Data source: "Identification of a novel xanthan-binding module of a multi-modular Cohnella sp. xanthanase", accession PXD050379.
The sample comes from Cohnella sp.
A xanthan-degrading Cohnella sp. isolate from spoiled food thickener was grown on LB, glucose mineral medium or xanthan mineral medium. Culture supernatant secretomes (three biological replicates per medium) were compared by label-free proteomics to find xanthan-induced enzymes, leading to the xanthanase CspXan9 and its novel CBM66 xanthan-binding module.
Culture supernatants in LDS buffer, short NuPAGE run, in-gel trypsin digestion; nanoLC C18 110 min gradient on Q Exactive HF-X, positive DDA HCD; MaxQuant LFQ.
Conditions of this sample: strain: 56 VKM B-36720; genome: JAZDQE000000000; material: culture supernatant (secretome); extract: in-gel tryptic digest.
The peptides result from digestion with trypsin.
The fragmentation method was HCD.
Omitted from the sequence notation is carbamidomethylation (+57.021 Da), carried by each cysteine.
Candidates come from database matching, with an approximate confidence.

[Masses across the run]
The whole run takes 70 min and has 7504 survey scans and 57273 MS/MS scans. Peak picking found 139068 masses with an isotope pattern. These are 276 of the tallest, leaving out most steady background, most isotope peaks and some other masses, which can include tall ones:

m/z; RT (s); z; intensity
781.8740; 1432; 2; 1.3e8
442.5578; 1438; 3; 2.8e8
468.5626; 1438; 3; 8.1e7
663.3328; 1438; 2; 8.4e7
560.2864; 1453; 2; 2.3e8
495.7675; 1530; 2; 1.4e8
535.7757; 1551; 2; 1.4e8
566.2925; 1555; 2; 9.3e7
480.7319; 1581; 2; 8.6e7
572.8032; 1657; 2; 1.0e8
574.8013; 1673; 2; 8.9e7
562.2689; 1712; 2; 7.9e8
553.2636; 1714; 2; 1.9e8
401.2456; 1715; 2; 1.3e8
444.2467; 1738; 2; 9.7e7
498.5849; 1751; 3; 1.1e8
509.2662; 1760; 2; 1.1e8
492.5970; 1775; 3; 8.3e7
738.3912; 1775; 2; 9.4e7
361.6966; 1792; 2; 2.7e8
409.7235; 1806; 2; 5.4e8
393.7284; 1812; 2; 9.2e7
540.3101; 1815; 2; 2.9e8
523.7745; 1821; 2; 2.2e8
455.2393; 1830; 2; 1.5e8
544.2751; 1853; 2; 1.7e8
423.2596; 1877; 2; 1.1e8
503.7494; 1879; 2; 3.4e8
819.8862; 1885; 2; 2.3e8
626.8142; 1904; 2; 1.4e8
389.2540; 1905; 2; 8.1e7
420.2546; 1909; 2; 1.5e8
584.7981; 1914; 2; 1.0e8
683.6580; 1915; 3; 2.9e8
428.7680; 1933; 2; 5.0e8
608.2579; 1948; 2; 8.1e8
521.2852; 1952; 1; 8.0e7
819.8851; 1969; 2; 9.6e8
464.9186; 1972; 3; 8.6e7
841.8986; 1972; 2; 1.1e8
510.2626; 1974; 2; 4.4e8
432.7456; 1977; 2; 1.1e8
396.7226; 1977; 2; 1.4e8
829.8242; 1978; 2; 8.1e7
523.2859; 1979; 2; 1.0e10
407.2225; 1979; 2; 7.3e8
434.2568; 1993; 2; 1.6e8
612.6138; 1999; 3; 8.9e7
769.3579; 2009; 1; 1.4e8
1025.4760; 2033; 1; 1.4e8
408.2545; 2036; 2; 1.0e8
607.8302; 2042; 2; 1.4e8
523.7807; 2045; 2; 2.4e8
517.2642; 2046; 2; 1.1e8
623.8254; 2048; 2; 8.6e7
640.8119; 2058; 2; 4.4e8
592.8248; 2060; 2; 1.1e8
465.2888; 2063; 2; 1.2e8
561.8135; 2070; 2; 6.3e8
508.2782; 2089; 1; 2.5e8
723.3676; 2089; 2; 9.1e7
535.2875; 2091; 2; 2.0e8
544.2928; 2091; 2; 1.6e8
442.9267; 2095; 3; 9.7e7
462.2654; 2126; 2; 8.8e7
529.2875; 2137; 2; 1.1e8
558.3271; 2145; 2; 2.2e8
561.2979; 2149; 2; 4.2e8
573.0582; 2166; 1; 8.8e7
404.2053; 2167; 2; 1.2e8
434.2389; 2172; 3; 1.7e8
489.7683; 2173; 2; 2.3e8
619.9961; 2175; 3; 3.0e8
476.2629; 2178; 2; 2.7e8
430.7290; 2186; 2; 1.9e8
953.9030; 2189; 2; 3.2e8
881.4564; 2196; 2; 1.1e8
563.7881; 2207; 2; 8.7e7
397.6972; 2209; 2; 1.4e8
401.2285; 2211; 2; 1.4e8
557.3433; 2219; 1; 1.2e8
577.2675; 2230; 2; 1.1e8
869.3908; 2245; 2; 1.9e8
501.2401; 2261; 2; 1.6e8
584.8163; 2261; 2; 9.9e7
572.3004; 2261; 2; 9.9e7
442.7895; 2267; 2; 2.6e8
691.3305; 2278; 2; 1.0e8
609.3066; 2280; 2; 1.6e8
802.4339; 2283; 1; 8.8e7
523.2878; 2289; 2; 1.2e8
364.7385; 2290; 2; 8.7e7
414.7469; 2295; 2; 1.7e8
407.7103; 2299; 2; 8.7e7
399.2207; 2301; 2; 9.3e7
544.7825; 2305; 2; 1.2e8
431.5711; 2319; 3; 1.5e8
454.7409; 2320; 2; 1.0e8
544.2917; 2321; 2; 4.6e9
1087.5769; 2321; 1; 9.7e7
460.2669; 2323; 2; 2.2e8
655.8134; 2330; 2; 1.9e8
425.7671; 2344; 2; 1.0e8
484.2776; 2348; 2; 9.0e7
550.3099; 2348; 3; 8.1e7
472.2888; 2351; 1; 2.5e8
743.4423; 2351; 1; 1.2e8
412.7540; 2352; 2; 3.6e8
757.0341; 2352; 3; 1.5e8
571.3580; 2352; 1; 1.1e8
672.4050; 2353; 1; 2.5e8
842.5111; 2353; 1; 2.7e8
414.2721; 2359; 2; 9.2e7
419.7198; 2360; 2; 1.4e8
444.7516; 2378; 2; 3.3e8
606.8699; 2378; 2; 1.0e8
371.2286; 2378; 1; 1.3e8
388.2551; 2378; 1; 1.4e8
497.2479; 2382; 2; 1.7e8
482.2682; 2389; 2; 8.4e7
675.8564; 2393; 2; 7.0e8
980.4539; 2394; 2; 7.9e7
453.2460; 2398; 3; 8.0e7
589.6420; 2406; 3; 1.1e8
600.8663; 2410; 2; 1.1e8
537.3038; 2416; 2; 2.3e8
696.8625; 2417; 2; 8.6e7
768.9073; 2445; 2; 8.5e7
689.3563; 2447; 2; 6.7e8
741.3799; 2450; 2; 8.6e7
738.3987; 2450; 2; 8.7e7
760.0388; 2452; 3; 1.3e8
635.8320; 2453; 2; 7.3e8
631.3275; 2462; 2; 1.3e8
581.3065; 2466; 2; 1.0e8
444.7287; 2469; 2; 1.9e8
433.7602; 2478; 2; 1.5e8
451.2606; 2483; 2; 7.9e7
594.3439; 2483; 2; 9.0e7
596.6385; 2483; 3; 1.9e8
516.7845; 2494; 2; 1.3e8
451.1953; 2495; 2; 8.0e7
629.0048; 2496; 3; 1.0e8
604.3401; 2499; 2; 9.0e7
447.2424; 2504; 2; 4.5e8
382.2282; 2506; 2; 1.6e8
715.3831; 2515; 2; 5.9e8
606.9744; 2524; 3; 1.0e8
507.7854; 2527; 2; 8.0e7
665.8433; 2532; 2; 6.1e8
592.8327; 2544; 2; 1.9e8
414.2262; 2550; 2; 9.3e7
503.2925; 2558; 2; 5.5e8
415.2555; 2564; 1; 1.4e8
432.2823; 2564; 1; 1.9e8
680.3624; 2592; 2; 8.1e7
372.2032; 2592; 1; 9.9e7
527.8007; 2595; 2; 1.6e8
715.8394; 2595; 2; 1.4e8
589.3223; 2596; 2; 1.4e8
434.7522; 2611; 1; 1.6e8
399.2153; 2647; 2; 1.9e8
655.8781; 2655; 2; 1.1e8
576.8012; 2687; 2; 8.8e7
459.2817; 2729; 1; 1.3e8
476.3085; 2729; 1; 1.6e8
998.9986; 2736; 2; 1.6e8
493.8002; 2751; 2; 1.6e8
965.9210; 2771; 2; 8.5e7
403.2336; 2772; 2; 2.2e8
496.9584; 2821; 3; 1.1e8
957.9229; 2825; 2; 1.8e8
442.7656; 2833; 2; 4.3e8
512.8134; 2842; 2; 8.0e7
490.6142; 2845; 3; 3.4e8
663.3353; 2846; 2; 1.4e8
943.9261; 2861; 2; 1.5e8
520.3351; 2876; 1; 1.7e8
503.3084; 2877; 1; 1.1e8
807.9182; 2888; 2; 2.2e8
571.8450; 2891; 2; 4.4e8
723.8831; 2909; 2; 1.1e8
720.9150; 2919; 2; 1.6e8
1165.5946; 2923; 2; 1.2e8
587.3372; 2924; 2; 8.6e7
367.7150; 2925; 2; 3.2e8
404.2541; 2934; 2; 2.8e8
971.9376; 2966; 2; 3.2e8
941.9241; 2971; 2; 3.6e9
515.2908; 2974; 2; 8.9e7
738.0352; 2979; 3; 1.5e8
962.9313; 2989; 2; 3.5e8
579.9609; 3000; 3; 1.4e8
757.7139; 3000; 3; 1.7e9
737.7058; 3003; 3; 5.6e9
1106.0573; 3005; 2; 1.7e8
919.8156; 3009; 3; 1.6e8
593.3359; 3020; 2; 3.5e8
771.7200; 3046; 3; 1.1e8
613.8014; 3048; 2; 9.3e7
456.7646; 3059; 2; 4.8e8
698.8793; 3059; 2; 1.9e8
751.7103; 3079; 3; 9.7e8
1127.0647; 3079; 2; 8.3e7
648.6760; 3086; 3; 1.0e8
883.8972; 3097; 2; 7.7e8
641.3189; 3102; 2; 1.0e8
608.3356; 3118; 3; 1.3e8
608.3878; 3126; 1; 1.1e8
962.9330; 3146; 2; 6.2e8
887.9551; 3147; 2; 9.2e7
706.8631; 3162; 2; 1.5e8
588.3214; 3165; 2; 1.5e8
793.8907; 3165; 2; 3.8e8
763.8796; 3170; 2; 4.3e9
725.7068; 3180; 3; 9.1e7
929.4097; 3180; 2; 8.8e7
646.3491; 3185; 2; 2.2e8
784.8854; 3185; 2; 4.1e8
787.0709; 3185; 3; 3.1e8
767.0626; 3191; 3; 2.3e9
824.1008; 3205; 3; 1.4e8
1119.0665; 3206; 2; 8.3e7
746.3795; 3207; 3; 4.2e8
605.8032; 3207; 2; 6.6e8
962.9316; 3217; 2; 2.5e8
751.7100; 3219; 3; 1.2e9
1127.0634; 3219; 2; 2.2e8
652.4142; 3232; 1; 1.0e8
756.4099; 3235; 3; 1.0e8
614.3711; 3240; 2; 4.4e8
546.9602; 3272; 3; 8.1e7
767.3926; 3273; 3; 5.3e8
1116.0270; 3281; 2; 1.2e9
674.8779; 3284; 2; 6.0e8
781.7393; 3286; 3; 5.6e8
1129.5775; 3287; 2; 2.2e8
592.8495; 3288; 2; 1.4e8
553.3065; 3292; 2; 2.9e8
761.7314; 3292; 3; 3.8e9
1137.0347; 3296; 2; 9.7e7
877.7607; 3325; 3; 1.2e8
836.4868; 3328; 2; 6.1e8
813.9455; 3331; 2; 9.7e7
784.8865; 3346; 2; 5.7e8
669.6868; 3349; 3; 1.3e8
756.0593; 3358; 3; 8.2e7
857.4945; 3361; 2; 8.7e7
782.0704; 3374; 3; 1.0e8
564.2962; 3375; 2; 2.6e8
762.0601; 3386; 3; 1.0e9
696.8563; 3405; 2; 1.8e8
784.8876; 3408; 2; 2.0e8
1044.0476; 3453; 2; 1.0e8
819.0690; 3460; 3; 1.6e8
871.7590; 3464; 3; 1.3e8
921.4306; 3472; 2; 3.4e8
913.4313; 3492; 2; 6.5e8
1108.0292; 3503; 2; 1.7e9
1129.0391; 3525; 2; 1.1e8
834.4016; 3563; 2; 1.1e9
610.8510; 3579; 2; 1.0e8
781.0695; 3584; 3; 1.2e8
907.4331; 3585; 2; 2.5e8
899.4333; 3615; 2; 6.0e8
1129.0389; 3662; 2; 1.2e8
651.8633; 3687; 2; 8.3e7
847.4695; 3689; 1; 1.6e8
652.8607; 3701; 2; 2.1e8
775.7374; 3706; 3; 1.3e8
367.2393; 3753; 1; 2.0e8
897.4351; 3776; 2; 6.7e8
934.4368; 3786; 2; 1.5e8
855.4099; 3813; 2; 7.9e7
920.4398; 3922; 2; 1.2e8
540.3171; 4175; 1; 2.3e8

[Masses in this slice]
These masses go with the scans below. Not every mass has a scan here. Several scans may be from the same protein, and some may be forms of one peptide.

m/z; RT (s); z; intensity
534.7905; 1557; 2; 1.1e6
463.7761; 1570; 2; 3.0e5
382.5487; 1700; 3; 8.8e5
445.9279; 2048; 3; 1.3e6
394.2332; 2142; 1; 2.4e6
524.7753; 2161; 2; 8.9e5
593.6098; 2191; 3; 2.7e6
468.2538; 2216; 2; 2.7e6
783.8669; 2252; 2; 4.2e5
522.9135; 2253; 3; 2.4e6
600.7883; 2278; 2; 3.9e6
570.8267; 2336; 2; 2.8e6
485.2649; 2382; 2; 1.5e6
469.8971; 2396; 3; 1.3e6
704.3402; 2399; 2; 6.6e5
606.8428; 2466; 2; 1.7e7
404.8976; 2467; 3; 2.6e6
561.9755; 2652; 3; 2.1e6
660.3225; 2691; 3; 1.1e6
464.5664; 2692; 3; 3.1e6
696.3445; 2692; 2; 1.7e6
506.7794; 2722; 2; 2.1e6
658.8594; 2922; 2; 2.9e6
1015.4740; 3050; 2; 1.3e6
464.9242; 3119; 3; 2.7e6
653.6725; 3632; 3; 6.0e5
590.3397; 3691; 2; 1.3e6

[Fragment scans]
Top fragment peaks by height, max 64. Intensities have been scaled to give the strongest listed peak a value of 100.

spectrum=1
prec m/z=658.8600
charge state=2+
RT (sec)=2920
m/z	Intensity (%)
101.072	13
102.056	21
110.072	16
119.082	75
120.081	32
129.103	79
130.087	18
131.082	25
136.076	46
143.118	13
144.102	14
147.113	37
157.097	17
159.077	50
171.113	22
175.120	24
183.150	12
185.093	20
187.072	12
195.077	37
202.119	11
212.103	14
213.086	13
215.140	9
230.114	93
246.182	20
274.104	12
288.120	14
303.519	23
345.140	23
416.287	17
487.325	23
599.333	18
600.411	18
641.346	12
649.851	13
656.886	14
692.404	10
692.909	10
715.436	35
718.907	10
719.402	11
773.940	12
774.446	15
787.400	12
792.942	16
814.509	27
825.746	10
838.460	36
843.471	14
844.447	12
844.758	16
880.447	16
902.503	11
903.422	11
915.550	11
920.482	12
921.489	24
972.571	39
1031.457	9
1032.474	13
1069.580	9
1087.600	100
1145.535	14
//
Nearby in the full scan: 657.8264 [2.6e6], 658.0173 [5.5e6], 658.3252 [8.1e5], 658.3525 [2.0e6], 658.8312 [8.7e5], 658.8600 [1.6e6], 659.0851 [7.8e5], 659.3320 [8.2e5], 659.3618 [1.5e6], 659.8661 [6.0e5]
Assignment: TQDGTVDIAGIVK (99%)
Marked peaks: Q immonium 101.072, y1-H2O 129.103, y1-NH3 130.087, y1 147.113, a2 202.119, b2-H2O 212.103, b2-NH3 213.086, b2 230.114, y2 246.182, int(DGT) 274.104, b3 345.140, y4 416.287, y5 487.325, y12-H2O 2+ 599.333, y6 600.411, precursor-H2O 2+ 649.851, y7 715.436, y8 814.509, y9 915.550, y10 972.571, y11-H2O 1069.580, y11 1087.600

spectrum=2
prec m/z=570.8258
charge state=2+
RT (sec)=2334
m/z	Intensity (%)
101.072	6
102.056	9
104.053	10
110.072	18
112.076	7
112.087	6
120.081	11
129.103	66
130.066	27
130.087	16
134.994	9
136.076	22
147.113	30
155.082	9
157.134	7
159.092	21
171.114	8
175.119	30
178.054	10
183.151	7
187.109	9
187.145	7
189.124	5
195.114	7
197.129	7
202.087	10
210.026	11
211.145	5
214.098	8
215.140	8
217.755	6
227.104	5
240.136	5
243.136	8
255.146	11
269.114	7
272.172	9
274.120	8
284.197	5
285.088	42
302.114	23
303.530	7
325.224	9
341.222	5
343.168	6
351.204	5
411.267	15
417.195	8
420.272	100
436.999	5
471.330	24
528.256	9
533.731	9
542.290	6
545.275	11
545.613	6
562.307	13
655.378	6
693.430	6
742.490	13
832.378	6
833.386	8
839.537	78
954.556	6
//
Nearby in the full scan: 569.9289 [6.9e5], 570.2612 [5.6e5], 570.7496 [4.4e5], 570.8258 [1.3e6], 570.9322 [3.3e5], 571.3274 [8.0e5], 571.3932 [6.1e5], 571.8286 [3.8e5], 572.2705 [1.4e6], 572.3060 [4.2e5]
Assignment: WDPGTIPVKK (99%)
Marked peaks: y1-H2O 129.103, y1-NH3 130.087, y1 147.113, W immonium 159.092, a2 274.120, y5-NH3 2+ 284.197, b2 302.114, int(PVK) 325.224, y8-H2O 2+ 411.267, y8 2+ 420.272, y4 471.330, precursor-NH3 2+ 562.307, y7 742.490, y8 839.537, y9 954.556

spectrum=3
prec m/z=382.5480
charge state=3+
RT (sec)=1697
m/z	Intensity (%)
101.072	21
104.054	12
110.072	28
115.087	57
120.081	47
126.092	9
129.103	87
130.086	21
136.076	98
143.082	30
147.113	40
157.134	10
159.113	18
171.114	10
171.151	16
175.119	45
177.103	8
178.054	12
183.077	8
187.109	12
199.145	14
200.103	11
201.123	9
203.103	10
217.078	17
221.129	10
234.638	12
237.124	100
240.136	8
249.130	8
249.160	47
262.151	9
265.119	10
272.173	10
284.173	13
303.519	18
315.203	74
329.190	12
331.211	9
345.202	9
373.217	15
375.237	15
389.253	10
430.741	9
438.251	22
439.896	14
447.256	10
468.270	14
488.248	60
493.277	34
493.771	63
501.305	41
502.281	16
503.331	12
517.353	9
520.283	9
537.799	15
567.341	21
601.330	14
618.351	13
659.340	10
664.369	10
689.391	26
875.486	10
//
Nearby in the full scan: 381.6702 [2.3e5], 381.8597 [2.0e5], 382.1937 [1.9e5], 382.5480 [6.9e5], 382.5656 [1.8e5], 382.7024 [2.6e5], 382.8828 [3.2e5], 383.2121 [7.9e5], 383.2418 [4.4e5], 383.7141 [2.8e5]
Assignment: AAQSVADKLSR (99%)
Marked peaks: Q immonium 101.072, a2 115.087, b2 143.082, y1 175.119, y2 262.151, y6 2+ 345.202, y3 375.237, y8 2+ 438.251, y9-H2O 2+ 493.277, y9-NH3 2+ 493.771, y9 2+ 502.281, y4 503.331, y10 2+ 537.799, y5-NH3 601.330, y5 618.351, y6 689.391, y8 875.486

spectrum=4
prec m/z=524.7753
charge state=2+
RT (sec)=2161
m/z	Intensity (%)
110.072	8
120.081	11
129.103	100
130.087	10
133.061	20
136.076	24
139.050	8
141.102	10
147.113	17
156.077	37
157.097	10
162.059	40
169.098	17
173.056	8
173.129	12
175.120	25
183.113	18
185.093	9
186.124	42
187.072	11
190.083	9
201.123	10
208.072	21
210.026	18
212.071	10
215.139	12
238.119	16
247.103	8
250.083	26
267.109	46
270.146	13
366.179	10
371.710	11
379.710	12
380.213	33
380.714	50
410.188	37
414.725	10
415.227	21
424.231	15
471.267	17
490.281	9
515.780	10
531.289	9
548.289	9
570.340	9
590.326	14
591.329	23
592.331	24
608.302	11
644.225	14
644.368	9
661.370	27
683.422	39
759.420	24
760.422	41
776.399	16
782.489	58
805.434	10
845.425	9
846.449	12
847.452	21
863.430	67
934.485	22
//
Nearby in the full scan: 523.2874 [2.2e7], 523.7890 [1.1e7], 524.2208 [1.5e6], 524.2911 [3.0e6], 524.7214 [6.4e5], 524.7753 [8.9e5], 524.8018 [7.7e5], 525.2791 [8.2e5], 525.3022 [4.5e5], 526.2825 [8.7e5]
Assignment: GKSDLEIMR (90%)
Marked peaks: b2-NH3 169.098, y1 175.120, b2 186.124, y4 548.289, y5 661.370, y6 776.399, y7-H2O 845.425, y7 863.430

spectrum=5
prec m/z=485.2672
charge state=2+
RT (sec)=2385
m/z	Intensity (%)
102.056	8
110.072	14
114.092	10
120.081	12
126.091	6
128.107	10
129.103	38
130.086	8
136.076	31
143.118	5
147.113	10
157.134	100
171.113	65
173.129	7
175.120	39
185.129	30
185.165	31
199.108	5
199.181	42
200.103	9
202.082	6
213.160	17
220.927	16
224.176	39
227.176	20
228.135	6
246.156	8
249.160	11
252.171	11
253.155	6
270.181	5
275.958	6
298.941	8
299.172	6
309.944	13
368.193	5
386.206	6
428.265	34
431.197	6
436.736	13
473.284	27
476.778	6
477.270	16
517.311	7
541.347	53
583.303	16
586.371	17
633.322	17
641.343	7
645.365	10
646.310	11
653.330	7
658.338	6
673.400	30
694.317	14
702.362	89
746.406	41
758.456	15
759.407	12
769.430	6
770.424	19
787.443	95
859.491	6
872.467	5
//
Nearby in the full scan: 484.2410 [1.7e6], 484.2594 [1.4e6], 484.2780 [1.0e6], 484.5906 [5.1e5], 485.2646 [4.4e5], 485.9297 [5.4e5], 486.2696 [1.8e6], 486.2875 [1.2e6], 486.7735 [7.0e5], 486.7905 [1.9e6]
Assignment: no confident match

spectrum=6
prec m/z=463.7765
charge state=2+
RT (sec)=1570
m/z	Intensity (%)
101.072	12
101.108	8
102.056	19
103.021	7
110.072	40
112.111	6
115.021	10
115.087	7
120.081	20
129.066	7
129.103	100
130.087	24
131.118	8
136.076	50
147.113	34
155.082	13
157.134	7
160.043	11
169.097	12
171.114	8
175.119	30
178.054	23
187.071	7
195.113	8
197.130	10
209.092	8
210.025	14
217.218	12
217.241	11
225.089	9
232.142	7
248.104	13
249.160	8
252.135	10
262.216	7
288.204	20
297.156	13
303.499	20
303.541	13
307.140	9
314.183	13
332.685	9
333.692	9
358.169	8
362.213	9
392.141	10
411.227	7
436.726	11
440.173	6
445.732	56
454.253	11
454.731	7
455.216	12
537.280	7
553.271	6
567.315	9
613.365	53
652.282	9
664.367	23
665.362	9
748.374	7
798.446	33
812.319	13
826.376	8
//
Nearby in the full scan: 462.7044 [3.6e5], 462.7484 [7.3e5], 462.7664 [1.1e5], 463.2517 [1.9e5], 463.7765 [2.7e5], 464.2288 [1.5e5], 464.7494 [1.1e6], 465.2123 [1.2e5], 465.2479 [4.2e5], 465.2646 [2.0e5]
Assignment: KGQPVELR (95%)
Marked peaks: Q immonium 101.072, a1 101.108, E immonium 102.056, b2-NH3 169.097, y1 175.119, y2 288.204, b3-NH3 297.156, b3 314.183, y6-H2O 2+ 362.213, y5 613.365, y7 798.446

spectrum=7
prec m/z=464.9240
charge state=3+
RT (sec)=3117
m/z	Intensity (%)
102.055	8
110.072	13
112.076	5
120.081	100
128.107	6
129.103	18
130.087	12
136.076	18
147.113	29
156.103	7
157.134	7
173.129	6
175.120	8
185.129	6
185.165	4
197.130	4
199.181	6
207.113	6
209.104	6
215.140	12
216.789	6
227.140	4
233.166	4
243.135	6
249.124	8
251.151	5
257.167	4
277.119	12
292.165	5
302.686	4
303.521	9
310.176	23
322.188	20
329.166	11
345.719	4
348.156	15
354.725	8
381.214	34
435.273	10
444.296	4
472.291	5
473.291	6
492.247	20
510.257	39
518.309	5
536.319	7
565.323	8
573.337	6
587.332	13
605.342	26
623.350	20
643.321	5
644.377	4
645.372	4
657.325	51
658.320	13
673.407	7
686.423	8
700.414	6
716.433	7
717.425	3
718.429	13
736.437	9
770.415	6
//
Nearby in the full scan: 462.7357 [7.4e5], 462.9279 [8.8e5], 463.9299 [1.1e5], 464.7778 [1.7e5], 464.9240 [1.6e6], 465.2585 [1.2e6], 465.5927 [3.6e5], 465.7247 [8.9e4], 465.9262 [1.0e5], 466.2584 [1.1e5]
Assignment: no confident match

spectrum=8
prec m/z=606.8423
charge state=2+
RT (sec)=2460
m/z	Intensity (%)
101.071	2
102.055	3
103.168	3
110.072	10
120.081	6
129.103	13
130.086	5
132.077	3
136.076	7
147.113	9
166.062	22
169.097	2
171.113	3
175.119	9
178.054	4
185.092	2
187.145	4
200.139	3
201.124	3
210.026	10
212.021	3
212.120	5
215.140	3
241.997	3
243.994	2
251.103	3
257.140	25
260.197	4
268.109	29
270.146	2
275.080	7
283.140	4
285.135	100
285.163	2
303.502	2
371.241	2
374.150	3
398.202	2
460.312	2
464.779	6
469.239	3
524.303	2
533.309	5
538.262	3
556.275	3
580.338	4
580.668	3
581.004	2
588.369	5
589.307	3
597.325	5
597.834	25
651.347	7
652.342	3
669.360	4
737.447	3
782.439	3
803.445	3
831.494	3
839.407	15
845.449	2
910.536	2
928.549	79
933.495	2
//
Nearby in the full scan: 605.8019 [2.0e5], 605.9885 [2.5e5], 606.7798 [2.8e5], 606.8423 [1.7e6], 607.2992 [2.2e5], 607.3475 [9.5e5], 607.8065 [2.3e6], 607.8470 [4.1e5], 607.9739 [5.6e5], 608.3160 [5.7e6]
Assignment: FHPSVNASIIK (99%)
Marked peaks: H immonium 110.072, F immonium 120.081, y1-H2O 129.103, y1-NH3 130.086, y1 147.113, int(PS) 185.092, int(SI) 201.124, a2 257.140, y2 260.197, b2 285.135, int(PSVN) 398.202, y4 460.312, y9 2+ 464.779, int(PSVNA) 469.239, y10-H2O 2+ 524.303, y10 2+ 533.309, int(PSVNAS) 556.275, precursor-H2O 2+ 597.834, y8 831.494, y9-H2O 910.536, y9 928.549

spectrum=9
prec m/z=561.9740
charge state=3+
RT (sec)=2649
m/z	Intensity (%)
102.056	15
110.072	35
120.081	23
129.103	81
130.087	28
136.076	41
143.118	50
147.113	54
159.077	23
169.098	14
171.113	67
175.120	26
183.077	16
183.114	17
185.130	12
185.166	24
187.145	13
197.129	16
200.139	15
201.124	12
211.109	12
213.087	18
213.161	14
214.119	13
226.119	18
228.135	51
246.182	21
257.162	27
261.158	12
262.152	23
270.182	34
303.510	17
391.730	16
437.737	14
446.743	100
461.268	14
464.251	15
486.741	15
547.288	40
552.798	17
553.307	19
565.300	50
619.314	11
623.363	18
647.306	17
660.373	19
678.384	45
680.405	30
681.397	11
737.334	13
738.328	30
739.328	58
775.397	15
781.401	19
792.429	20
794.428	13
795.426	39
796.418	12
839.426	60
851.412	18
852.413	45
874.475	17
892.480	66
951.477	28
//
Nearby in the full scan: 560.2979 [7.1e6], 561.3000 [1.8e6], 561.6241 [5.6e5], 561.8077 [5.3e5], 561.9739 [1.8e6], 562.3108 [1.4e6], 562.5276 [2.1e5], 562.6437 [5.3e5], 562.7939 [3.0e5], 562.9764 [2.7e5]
Assignment: KATYTLNPDGTYLVK (99%)
Marked peaks: y1-H2O 129.103, y1-NH3 130.087, Y immonium 136.076, y1 147.113, b2-NH3 183.114, b2 200.139, y2 246.182, y8-H2O 2+ 437.737, y8 2+ 446.743, b4 464.251, b5-H2O 547.288, b5 565.300, int(PDGTYL) 647.306, b6-H2O 660.373, b6 678.384, y6 680.405, b7-NH3 775.397, b7 792.429, y7 795.426, y8-H2O 874.475, y8 892.480

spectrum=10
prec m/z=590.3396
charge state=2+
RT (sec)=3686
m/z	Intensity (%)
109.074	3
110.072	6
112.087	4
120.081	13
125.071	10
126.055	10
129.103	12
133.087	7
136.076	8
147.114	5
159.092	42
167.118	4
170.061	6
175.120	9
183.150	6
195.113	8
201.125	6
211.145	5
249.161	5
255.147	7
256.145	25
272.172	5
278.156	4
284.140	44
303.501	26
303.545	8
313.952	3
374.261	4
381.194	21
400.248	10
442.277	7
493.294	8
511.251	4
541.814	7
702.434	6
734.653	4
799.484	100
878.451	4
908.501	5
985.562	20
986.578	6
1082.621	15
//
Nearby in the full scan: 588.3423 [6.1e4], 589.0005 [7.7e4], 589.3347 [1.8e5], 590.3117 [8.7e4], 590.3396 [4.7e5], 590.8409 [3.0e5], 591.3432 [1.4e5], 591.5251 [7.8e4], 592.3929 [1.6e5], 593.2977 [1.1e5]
Assignment: PPWPIFGLPR (99%)
Marked peaks: R-NH3 immonium 112.087, F immonium 120.081, W immonium 159.092, a2 167.118, y1 175.120, int(PI-CO) 183.150, b2 195.113, int(PI) 211.145, y2-NH3 255.147, int(PW-CO) 256.145, y2 272.172, int(PW) 284.140, b3 381.194, y7 2+ 400.248, y4 442.277, y8 2+ 493.294, y9 2+ 541.814, y6 702.434, y7 799.484, b8 908.501, y8 985.562, y9 1082.621

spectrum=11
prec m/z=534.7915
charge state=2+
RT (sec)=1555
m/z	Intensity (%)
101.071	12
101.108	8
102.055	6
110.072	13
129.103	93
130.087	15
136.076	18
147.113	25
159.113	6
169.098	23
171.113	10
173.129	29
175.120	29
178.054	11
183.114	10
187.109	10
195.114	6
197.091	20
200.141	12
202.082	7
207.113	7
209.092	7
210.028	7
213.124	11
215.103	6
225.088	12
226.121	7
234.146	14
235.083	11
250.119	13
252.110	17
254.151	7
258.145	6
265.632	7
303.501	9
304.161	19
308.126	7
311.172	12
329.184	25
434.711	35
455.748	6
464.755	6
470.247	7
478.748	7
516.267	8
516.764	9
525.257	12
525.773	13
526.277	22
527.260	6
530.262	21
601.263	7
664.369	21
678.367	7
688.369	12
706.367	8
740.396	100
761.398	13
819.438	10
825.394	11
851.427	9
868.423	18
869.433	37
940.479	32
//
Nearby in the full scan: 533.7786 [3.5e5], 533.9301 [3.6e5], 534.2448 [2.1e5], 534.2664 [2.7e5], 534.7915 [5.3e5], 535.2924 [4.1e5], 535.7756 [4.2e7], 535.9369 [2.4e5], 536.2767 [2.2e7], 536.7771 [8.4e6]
Assignment: KAEPLPQ[Deamidated]ER (98%)
Marked peaks: a1 101.108, E immonium 102.055, y1 175.120, b2-NH3 183.114, b2 200.141, y4 2+ 265.632, y2 304.161, b3-H2O 311.172, b3 329.184, precursor-NH3 2+ 526.277, y4 530.262, y6 740.396, y7-H2O 851.427, y7 869.433, y8 940.479

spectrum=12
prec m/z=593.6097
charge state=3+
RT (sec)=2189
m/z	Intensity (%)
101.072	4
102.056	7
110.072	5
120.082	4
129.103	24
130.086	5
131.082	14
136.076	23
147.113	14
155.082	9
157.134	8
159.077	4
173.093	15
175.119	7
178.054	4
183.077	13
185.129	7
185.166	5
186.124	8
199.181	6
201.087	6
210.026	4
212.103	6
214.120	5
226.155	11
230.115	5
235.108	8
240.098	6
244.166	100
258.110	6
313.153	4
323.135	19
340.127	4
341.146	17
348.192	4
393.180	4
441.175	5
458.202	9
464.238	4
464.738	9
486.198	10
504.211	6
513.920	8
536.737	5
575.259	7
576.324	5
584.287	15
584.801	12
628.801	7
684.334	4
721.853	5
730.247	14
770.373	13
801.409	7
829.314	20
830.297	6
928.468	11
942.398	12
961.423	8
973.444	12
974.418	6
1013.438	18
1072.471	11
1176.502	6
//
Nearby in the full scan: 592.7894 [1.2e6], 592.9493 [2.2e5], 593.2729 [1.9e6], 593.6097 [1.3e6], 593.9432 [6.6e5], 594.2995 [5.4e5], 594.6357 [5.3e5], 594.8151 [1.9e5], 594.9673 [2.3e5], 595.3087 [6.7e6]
Assignment: EAGTYAIVCETHSDPK via the M+1 peak (90%)
Marked peaks: a1 102.056, H immonium 110.072, y1-H2O 129.103, y1-NH3 130.086, int(GT-CO) 131.082, Y immonium 136.076, y1 147.113, int(AI-CO) 157.134, int(GT) 159.077, a2 173.093, b2-H2O 183.077, int(AI) 185.129, b2 201.087, y2-H2O 226.155, a3 230.115, int(YA) 235.108, b3-H2O 240.098, y2 244.166, b3 258.110, int(HSD) 340.127, b4-H2O 341.146, int(YAI) 348.192, int(AGTY) 393.180, int(THSD) 441.175, b5-H2O 504.211, y9 2+ 536.737, y10-H2O 2+ 584.287, y11 2+ 628.801, y6 684.334, y9 1072.471

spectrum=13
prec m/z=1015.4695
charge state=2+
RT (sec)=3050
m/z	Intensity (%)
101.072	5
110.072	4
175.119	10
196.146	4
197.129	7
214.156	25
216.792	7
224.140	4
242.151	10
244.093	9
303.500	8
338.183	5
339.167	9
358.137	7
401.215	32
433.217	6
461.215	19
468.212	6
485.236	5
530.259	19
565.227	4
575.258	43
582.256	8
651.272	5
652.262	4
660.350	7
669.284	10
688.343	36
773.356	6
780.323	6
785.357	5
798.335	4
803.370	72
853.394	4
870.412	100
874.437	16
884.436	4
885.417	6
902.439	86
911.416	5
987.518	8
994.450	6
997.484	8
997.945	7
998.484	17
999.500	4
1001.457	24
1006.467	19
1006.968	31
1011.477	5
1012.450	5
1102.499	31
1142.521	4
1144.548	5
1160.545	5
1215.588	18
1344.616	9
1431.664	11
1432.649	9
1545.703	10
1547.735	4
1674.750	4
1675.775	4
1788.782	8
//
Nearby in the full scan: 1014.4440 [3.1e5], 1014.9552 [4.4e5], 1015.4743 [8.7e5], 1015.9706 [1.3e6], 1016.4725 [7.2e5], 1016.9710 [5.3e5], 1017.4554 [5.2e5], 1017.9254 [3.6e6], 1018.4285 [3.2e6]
Assignment: QINENSELTMPGWEPER (99%)
Marked peaks: a1 101.072, y1 175.119, a2 214.156, b2-H2O 224.140, b2 242.151, int(NE) 244.093, b3-H2O 338.183, b3-NH3 339.167, int(NEN) 358.137, y3 401.215, b4-NH3 468.212, b4 485.236, y4 530.259, b5-NH3 582.256, b6-NH3 669.284, y6 773.356, b7-NH3 798.335, y7-NH3 853.394, y7 870.412, b8-NH3 911.416, y8 1001.457, precursor-H2O 2+ 1006.467, precursor-H2O 2+ iso1 1006.968, b9-H2O 1011.477, y9 1102.499, b10-H2O 1142.521, y10 1215.588, y11 1344.616, y12 1431.664, y13 1545.703, y14 1674.750, y15 1788.782

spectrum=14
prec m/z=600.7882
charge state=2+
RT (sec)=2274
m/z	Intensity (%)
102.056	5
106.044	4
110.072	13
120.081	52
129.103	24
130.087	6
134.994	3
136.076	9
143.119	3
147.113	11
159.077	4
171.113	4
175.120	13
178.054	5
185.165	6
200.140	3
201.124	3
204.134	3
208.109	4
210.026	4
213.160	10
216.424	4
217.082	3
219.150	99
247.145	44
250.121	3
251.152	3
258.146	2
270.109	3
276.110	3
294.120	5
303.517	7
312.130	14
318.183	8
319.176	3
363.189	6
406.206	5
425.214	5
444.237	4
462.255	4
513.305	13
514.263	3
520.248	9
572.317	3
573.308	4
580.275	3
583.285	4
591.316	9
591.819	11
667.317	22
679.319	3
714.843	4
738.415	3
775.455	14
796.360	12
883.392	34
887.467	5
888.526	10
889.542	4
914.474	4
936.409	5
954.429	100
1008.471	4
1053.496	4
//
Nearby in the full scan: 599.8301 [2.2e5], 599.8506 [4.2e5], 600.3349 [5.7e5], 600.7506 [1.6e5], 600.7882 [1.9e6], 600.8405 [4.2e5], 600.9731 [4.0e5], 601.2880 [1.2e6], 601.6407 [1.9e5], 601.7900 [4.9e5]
Assignment: no peptide assigned
Some peaks fit a peptide that may have been co-isolated: SSHITLVVSEK (2+, m/z 600.34): y1 147.113, b3 312.130, y3 363.189, b4 425.214, y4 462.255, b7 738.415, y7 775.455

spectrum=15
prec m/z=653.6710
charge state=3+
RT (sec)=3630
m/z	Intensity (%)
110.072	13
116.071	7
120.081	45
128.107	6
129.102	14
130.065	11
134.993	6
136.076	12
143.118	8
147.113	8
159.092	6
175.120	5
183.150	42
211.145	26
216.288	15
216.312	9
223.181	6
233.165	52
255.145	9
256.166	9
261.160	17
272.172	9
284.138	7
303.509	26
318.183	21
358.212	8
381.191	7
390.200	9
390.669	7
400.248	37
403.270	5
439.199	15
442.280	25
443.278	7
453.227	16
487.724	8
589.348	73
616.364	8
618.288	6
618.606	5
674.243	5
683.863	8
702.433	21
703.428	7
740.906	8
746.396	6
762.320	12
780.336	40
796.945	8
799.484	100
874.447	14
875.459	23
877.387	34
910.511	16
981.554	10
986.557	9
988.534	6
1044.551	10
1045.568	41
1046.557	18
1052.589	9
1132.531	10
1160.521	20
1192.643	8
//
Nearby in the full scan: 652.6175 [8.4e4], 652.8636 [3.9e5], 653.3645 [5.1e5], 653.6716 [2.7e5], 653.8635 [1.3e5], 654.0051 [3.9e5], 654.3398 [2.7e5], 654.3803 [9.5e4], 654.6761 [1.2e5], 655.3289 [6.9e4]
Relative to scan 10, the neutral mass is about 779.33 Da heavier. The peaks in common include scan 10's y1, y2, y4, y6, y7 and y7 2+. Shifted by that mass: scan 10's b3 to 1160.521 (b10 here).
Assignment: MAIHPDDPPWPIFGLPR (99%)
Marked peaks: H immonium 110.072, F immonium 120.081, W immonium 159.092, y1 175.120, int(PI-CO) 183.150, int(PI) 211.145, int(IF-CO) 233.165, y2-NH3 255.145, int(IF) 261.160, y2 272.172, int(PW) 284.138, int(IFG) 318.183, int(PIF) 358.212, int(PPW) 381.191, b7 2+ 390.669, y7 2+ 400.248, b8 2+ 439.199, y4 442.280, b4 453.227, b9 2+ 487.724, y5 589.348, y6 702.433, b7-H2O 762.320, b7 780.336, y7 799.484, b8 877.387, a10 1132.531, b10 1160.521

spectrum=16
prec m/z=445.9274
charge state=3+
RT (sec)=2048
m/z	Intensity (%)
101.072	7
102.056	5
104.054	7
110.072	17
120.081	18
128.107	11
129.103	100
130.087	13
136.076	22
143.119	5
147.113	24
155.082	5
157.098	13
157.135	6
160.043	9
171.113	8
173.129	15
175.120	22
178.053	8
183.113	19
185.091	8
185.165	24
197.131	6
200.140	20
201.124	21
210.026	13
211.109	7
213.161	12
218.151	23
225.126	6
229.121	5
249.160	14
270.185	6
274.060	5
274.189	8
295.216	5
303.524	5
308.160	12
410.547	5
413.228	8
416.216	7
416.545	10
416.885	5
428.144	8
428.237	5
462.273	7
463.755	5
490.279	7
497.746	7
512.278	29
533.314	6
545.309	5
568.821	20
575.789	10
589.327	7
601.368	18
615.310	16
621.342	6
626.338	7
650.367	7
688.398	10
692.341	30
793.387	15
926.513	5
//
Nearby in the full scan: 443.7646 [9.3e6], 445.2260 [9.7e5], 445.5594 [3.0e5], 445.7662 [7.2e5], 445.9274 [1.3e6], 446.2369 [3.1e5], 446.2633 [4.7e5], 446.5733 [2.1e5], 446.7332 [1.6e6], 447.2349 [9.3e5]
Assignment: AKLPTHVEIEAK (99%)
Marked peaks: E immonium 102.056, H immonium 110.072, y1-H2O 129.103, y1-NH3 130.087, y1 147.113, b2-NH3 183.113, b4-NH3 2+ 197.131, b2 200.140, y2-NH3 201.124, y2 218.151, b3-H2O 295.216, y7 2+ 413.228, y8 2+ 463.755, y9 2+ 512.278, y10 2+ 568.821, y5 589.327

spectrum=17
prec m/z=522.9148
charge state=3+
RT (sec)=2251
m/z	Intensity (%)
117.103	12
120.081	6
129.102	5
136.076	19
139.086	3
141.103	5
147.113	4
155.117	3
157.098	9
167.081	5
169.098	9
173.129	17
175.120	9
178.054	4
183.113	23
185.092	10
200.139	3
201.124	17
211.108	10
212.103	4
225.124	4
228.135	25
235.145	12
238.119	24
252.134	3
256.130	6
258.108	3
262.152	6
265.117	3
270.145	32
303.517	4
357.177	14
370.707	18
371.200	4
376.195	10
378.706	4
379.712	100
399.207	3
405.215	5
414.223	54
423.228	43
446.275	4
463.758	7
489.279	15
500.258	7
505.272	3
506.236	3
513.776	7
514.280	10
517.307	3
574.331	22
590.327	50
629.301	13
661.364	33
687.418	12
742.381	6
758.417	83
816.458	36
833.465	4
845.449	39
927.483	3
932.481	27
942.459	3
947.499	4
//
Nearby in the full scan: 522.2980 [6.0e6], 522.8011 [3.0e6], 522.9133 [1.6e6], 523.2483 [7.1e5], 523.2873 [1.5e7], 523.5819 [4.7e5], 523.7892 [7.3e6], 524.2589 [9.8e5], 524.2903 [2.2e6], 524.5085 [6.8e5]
Assignment: VYENGDFIETSHR (90%)
Marked peaks: F immonium 120.081, Y immonium 136.076, y1 175.120, a2 235.145, y3 399.207, y4 500.258, y5 629.301, y6 742.381
Further peaks fit a co-eluting peptide: LSSPATLNSR (2+, m/z 523.29): b2 201.124, y2 262.152, y3 376.195, y4 489.279, y5 590.327, y6 661.364, y7 758.417, y8 845.449, y9 932.481

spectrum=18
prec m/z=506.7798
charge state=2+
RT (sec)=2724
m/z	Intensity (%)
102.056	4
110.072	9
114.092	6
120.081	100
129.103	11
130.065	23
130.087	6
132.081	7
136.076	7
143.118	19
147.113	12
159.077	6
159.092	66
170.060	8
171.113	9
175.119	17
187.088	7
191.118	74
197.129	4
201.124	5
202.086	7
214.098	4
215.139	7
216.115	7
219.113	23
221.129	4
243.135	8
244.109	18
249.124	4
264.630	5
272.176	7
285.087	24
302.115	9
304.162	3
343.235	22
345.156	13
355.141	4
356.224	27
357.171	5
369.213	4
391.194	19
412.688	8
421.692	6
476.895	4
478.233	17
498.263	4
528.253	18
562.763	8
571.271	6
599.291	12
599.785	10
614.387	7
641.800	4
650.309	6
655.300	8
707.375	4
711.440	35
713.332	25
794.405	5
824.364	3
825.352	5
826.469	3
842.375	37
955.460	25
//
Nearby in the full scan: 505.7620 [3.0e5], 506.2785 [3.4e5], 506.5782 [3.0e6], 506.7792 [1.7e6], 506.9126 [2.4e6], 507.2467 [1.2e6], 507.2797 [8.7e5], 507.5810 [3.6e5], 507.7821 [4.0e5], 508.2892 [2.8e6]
Relative to scan 2, the neutral mass is about 128.09 Da lighter. Shared peaks include scan 2's b2 and y1. Moved by the same mass, divided by the ion's charge: that scan's y4 to 343.235 (y3 here), y7 to 614.387 (y6 here), y8 to 711.440 (y7 here), y8 2+ to 356.224 (y7 2+ here), y9 to 826.469 (y8 here).
Assignment: WDPGTIPVK (99%)
Marked peaks: y1-H2O 129.103, y1-NH3 130.087, y1 147.113, W immonium 159.092, b2 302.115, y3 343.235, y7 2+ 356.224, int(PGTI) 369.213, precursor-NH3 2+ 498.263, y6 614.387, y7 711.440, y8 826.469

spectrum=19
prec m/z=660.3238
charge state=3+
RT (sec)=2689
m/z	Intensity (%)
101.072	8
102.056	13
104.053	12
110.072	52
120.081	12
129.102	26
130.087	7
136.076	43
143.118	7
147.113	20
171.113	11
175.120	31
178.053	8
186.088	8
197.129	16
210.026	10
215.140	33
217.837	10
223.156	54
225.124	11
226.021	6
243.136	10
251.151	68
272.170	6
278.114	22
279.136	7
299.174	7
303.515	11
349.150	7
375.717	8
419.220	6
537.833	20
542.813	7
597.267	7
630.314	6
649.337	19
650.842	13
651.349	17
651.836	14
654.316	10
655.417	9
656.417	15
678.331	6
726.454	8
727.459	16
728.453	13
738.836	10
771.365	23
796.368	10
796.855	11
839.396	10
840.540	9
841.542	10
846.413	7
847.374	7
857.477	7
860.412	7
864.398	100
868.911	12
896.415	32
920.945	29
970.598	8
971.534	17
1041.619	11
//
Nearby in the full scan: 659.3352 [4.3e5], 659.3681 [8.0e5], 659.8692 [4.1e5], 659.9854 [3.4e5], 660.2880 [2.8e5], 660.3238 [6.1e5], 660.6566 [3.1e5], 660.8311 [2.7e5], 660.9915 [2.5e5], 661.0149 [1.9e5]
Assignment: HLWGEVCRPGYGLYDR via the M+1 peak (90%)
Marked peaks: E immonium 102.056, H immonium 110.072, Y immonium 136.076, int(GL-CO) 143.118, int(GL) 171.113, y1 175.120, a2 223.156, b2 251.151, int(GYG) 278.114, b3-H2O 419.220, precursor-NH3 3+ 654.316, y13 2+ 771.365, y14 2+ 864.398, y15 2+ 920.945

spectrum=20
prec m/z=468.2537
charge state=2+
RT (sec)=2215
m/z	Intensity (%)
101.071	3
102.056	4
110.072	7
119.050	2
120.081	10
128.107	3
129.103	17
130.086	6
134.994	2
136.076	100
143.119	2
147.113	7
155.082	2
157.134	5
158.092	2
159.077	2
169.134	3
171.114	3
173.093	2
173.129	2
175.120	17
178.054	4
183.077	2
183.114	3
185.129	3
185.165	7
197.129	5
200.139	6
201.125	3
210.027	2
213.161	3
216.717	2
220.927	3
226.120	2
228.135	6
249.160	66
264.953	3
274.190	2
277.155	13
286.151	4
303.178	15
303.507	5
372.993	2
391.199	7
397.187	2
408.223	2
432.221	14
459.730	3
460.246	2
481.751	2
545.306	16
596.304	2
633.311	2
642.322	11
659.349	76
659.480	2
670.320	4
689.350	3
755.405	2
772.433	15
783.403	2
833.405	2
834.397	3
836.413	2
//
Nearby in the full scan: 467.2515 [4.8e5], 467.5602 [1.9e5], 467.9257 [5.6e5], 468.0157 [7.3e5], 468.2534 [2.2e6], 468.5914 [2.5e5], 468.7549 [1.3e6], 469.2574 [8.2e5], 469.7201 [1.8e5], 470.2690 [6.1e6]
Assignment: YLNIEQR (99%)
Marked peaks: Q immonium 101.071, E immonium 102.056, Y immonium 136.076, y1-NH3 158.092, y1 175.120, int(LN-CO) 200.139, int(LN) 228.135, a2 249.160, b2 277.155, y2-NH3 286.151, y2 303.178, b3 391.199, y3 432.221, y4 545.306, y5-NH3 642.322, y5 659.349, y6-NH3 755.405, y6 772.433

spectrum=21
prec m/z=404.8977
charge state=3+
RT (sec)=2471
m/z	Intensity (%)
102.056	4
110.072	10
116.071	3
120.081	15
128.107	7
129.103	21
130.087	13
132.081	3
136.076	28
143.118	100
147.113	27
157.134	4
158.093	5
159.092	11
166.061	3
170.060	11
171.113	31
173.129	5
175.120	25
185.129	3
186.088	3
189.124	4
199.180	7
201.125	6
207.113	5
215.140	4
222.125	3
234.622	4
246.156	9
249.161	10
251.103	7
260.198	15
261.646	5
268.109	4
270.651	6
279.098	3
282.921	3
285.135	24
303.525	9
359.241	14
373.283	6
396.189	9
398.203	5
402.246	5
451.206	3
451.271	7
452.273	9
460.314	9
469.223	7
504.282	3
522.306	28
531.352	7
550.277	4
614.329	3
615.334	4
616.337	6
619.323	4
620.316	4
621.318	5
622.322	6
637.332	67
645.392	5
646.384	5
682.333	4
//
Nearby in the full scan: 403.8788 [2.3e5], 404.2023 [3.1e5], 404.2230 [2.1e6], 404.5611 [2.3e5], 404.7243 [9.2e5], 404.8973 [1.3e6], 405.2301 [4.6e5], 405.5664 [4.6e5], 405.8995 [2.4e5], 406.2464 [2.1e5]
The same neutral mass as scan 8, in a different charge state and at about the same time. Shared peaks include that scan's b2, y1, y2 and y4.
Assignment: FHPSVNASIIK (99%)
Marked peaks: H immonium 110.072, F immonium 120.081, y1-H2O 129.103, y1-NH3 130.087, y1 147.113, y2 260.198, b2 285.135, y3 373.283, int(PSVN) 398.203, b4-H2O 451.206, y4 460.314, b4 469.223, y5 531.352, b5-H2O 550.277, y6 645.392, b6 682.333

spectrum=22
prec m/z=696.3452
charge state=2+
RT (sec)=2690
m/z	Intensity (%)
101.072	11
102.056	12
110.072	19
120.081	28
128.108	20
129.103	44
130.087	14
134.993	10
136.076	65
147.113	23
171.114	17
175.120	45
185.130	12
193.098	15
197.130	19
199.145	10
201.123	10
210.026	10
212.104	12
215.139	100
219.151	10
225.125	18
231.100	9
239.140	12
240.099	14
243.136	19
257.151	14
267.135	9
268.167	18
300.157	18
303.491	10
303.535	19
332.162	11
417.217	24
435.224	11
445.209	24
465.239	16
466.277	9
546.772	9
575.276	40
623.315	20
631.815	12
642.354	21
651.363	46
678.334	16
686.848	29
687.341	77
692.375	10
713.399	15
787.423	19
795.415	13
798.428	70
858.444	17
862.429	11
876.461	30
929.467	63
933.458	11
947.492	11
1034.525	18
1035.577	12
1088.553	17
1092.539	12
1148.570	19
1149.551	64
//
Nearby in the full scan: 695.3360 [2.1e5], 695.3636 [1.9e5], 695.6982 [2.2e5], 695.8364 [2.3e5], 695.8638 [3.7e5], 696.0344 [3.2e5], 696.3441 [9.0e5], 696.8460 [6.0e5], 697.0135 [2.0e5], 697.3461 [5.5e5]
Assignment: EIGYMFGQYKR (99%)
Marked peaks: Q immonium 101.072, a1 102.056, F immonium 120.081, Y immonium 136.076, int(IG) 171.114, y1 175.120, a2 215.139, b2-H2O 225.125, b2 243.136, b3 300.157, b4-H2O 445.209, y7 2+ 465.239, y3 466.277, y8 2+ 546.772, y9 2+ 575.276, y10-NH3 2+ 623.315, y10 2+ 631.815, y5 651.363, precursor-H2O 2+ 687.341, y6 798.428, y7 929.467, y8 1092.539, y9 1149.551

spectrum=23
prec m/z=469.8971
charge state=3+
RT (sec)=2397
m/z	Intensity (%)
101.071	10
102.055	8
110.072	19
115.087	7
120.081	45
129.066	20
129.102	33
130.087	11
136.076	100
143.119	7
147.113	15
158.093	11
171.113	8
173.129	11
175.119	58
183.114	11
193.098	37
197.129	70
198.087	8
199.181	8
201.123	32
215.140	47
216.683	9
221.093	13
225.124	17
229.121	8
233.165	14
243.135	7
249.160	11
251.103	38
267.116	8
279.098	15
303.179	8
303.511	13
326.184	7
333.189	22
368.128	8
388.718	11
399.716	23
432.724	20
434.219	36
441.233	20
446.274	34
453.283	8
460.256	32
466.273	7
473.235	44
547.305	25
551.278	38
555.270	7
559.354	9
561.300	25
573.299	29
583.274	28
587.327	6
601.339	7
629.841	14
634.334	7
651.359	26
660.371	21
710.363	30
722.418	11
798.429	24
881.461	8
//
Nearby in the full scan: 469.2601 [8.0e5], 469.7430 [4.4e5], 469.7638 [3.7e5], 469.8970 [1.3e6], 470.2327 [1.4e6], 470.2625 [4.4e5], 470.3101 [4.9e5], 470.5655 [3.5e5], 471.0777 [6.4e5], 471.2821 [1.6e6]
Relative to scan 22, this peptide measures about 15.99 Da heavier. Recurring here: that scan's b2, y1, y3, y5 and y6. Moved by the same mass, divided by the ion's charge: that scan's y7 2+ to 473.235, y9 2+ to 583.274.
Assignment: EIGYM[Oxidation]FGQYKR (99%)
Marked peaks: Q immonium 101.071, a1 102.055, F immonium 120.081, Y immonium 136.076, y1-NH3 158.093, y1 175.119, a2 215.140, b2-H2O 225.124, b2 243.135, y5 2+ 326.184, int(GYM[Oxidation]) 368.128, y6 2+ 399.716, y7-CH4SO 2+ 441.233, y3 466.273, y7 2+ 473.235, y9-CH4SO 2+ 551.278, y9 2+ 583.274, y5-NH3 634.334, y5 651.359, y6 798.429, y7-CH4SO 881.461

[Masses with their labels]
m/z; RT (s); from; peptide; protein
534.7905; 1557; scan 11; KAEPLPQ[Deamidated]ER; DUF4178 domain-containing protein (A0ABT6TV95)
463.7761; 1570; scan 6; KGQPVELR; Cupredoxin domain-containing protein (A0ABT6TL42)
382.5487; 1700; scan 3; AAQSVADKLSR; recN
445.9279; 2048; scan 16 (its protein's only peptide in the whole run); AKLPTHVEIEAK; mRNA interferase (A0ABT6TKP1) (rests on one peptide)
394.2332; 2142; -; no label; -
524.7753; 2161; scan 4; GKSDLEIMR; a variant or close relative of Glutamate dehydrogenase (A0A3D9IMD8)
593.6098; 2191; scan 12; EAGTYAIVCETHSDPK via the M+1 peak; Cupredoxin domain-containing protein (A0ABT6TL42)
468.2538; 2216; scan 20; YLNIEQR; DUF4178 domain-containing protein (A0ABT6TV95)
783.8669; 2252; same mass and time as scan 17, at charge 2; VYENGDFIETSHR; uxuA
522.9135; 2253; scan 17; VYENGDFIETSHR; uxuA
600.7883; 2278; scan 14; no label; -
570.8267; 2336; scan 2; WDPGTIPVKK; Cupredoxin domain-containing protein (A0ABT6TL42)
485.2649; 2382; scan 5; no label; -
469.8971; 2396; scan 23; EIGYM[Oxidation]FGQYKR; Glutamate dehydrogenase (A0A3D9IMD8)
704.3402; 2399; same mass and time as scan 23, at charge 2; EIGYM[Oxidation]FGQYKR; Glutamate dehydrogenase (A0A3D9IMD8)
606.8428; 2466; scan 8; FHPSVNASIIK; Glutamate dehydrogenase (A0A3D9IMD8)
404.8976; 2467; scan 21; FHPSVNASIIK; Glutamate dehydrogenase (A0A3D9IMD8)
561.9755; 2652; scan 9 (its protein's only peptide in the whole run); KATYTLNPDGTYLVK; ATPase (A0ABT6TBP3) (rests on one peptide)
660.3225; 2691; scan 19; HLWGEVCRPGYGLYDR via the M+1 peak; uxuA
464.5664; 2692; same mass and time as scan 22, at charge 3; EIGYMFGQYKR; Glutamate dehydrogenase (A0A3D9IMD8)
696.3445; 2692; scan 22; EIGYMFGQYKR; Glutamate dehydrogenase (A0A3D9IMD8)
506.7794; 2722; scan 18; WDPGTIPVK; Cupredoxin domain-containing protein (A0ABT6TL42)
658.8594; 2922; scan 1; TQDGTVDIAGIVK; uxuA
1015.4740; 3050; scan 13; QINENSELTMPGWEPER; uxuA
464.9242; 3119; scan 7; no label; -
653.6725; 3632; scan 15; MAIHPDDPPWPIFGLPR; uxuA
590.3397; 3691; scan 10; PPWPIFGLPR; uxuA

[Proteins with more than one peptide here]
- Scans 1, 10, 13, 15, 17 and 19: 6 peptides of Mannonate dehydratase (uxuA, A0ABT6TKS3, Cohnella hashimotonis). These scans cover residues 146-162, 203-219, 277-302 and 320-335 of its 365 residues.
- Scans 2, 6, 12 and 18: 4 peptides of Cupredoxin domain-containing protein (KB449_21580, A0ABT6TL42, Cohnella hashimotonis). These scans cover residues 70-86 and 122-137 of its 149 residues.
- Scans 4, 8, 21, 22 and 23: 3 peptides of Glutamate dehydrogenase (DFP98_12724, A0A3D9IMD8, Cohnella phaseoli) or of its close relatives.
- Scans 11 and 20: 2 peptides of DUF4178 domain-containing protein (KB449_35275, A0ABT6TV95, Cohnella hashimotonis). These scans cover residues 13-21 and 65-71 of its 171 residues.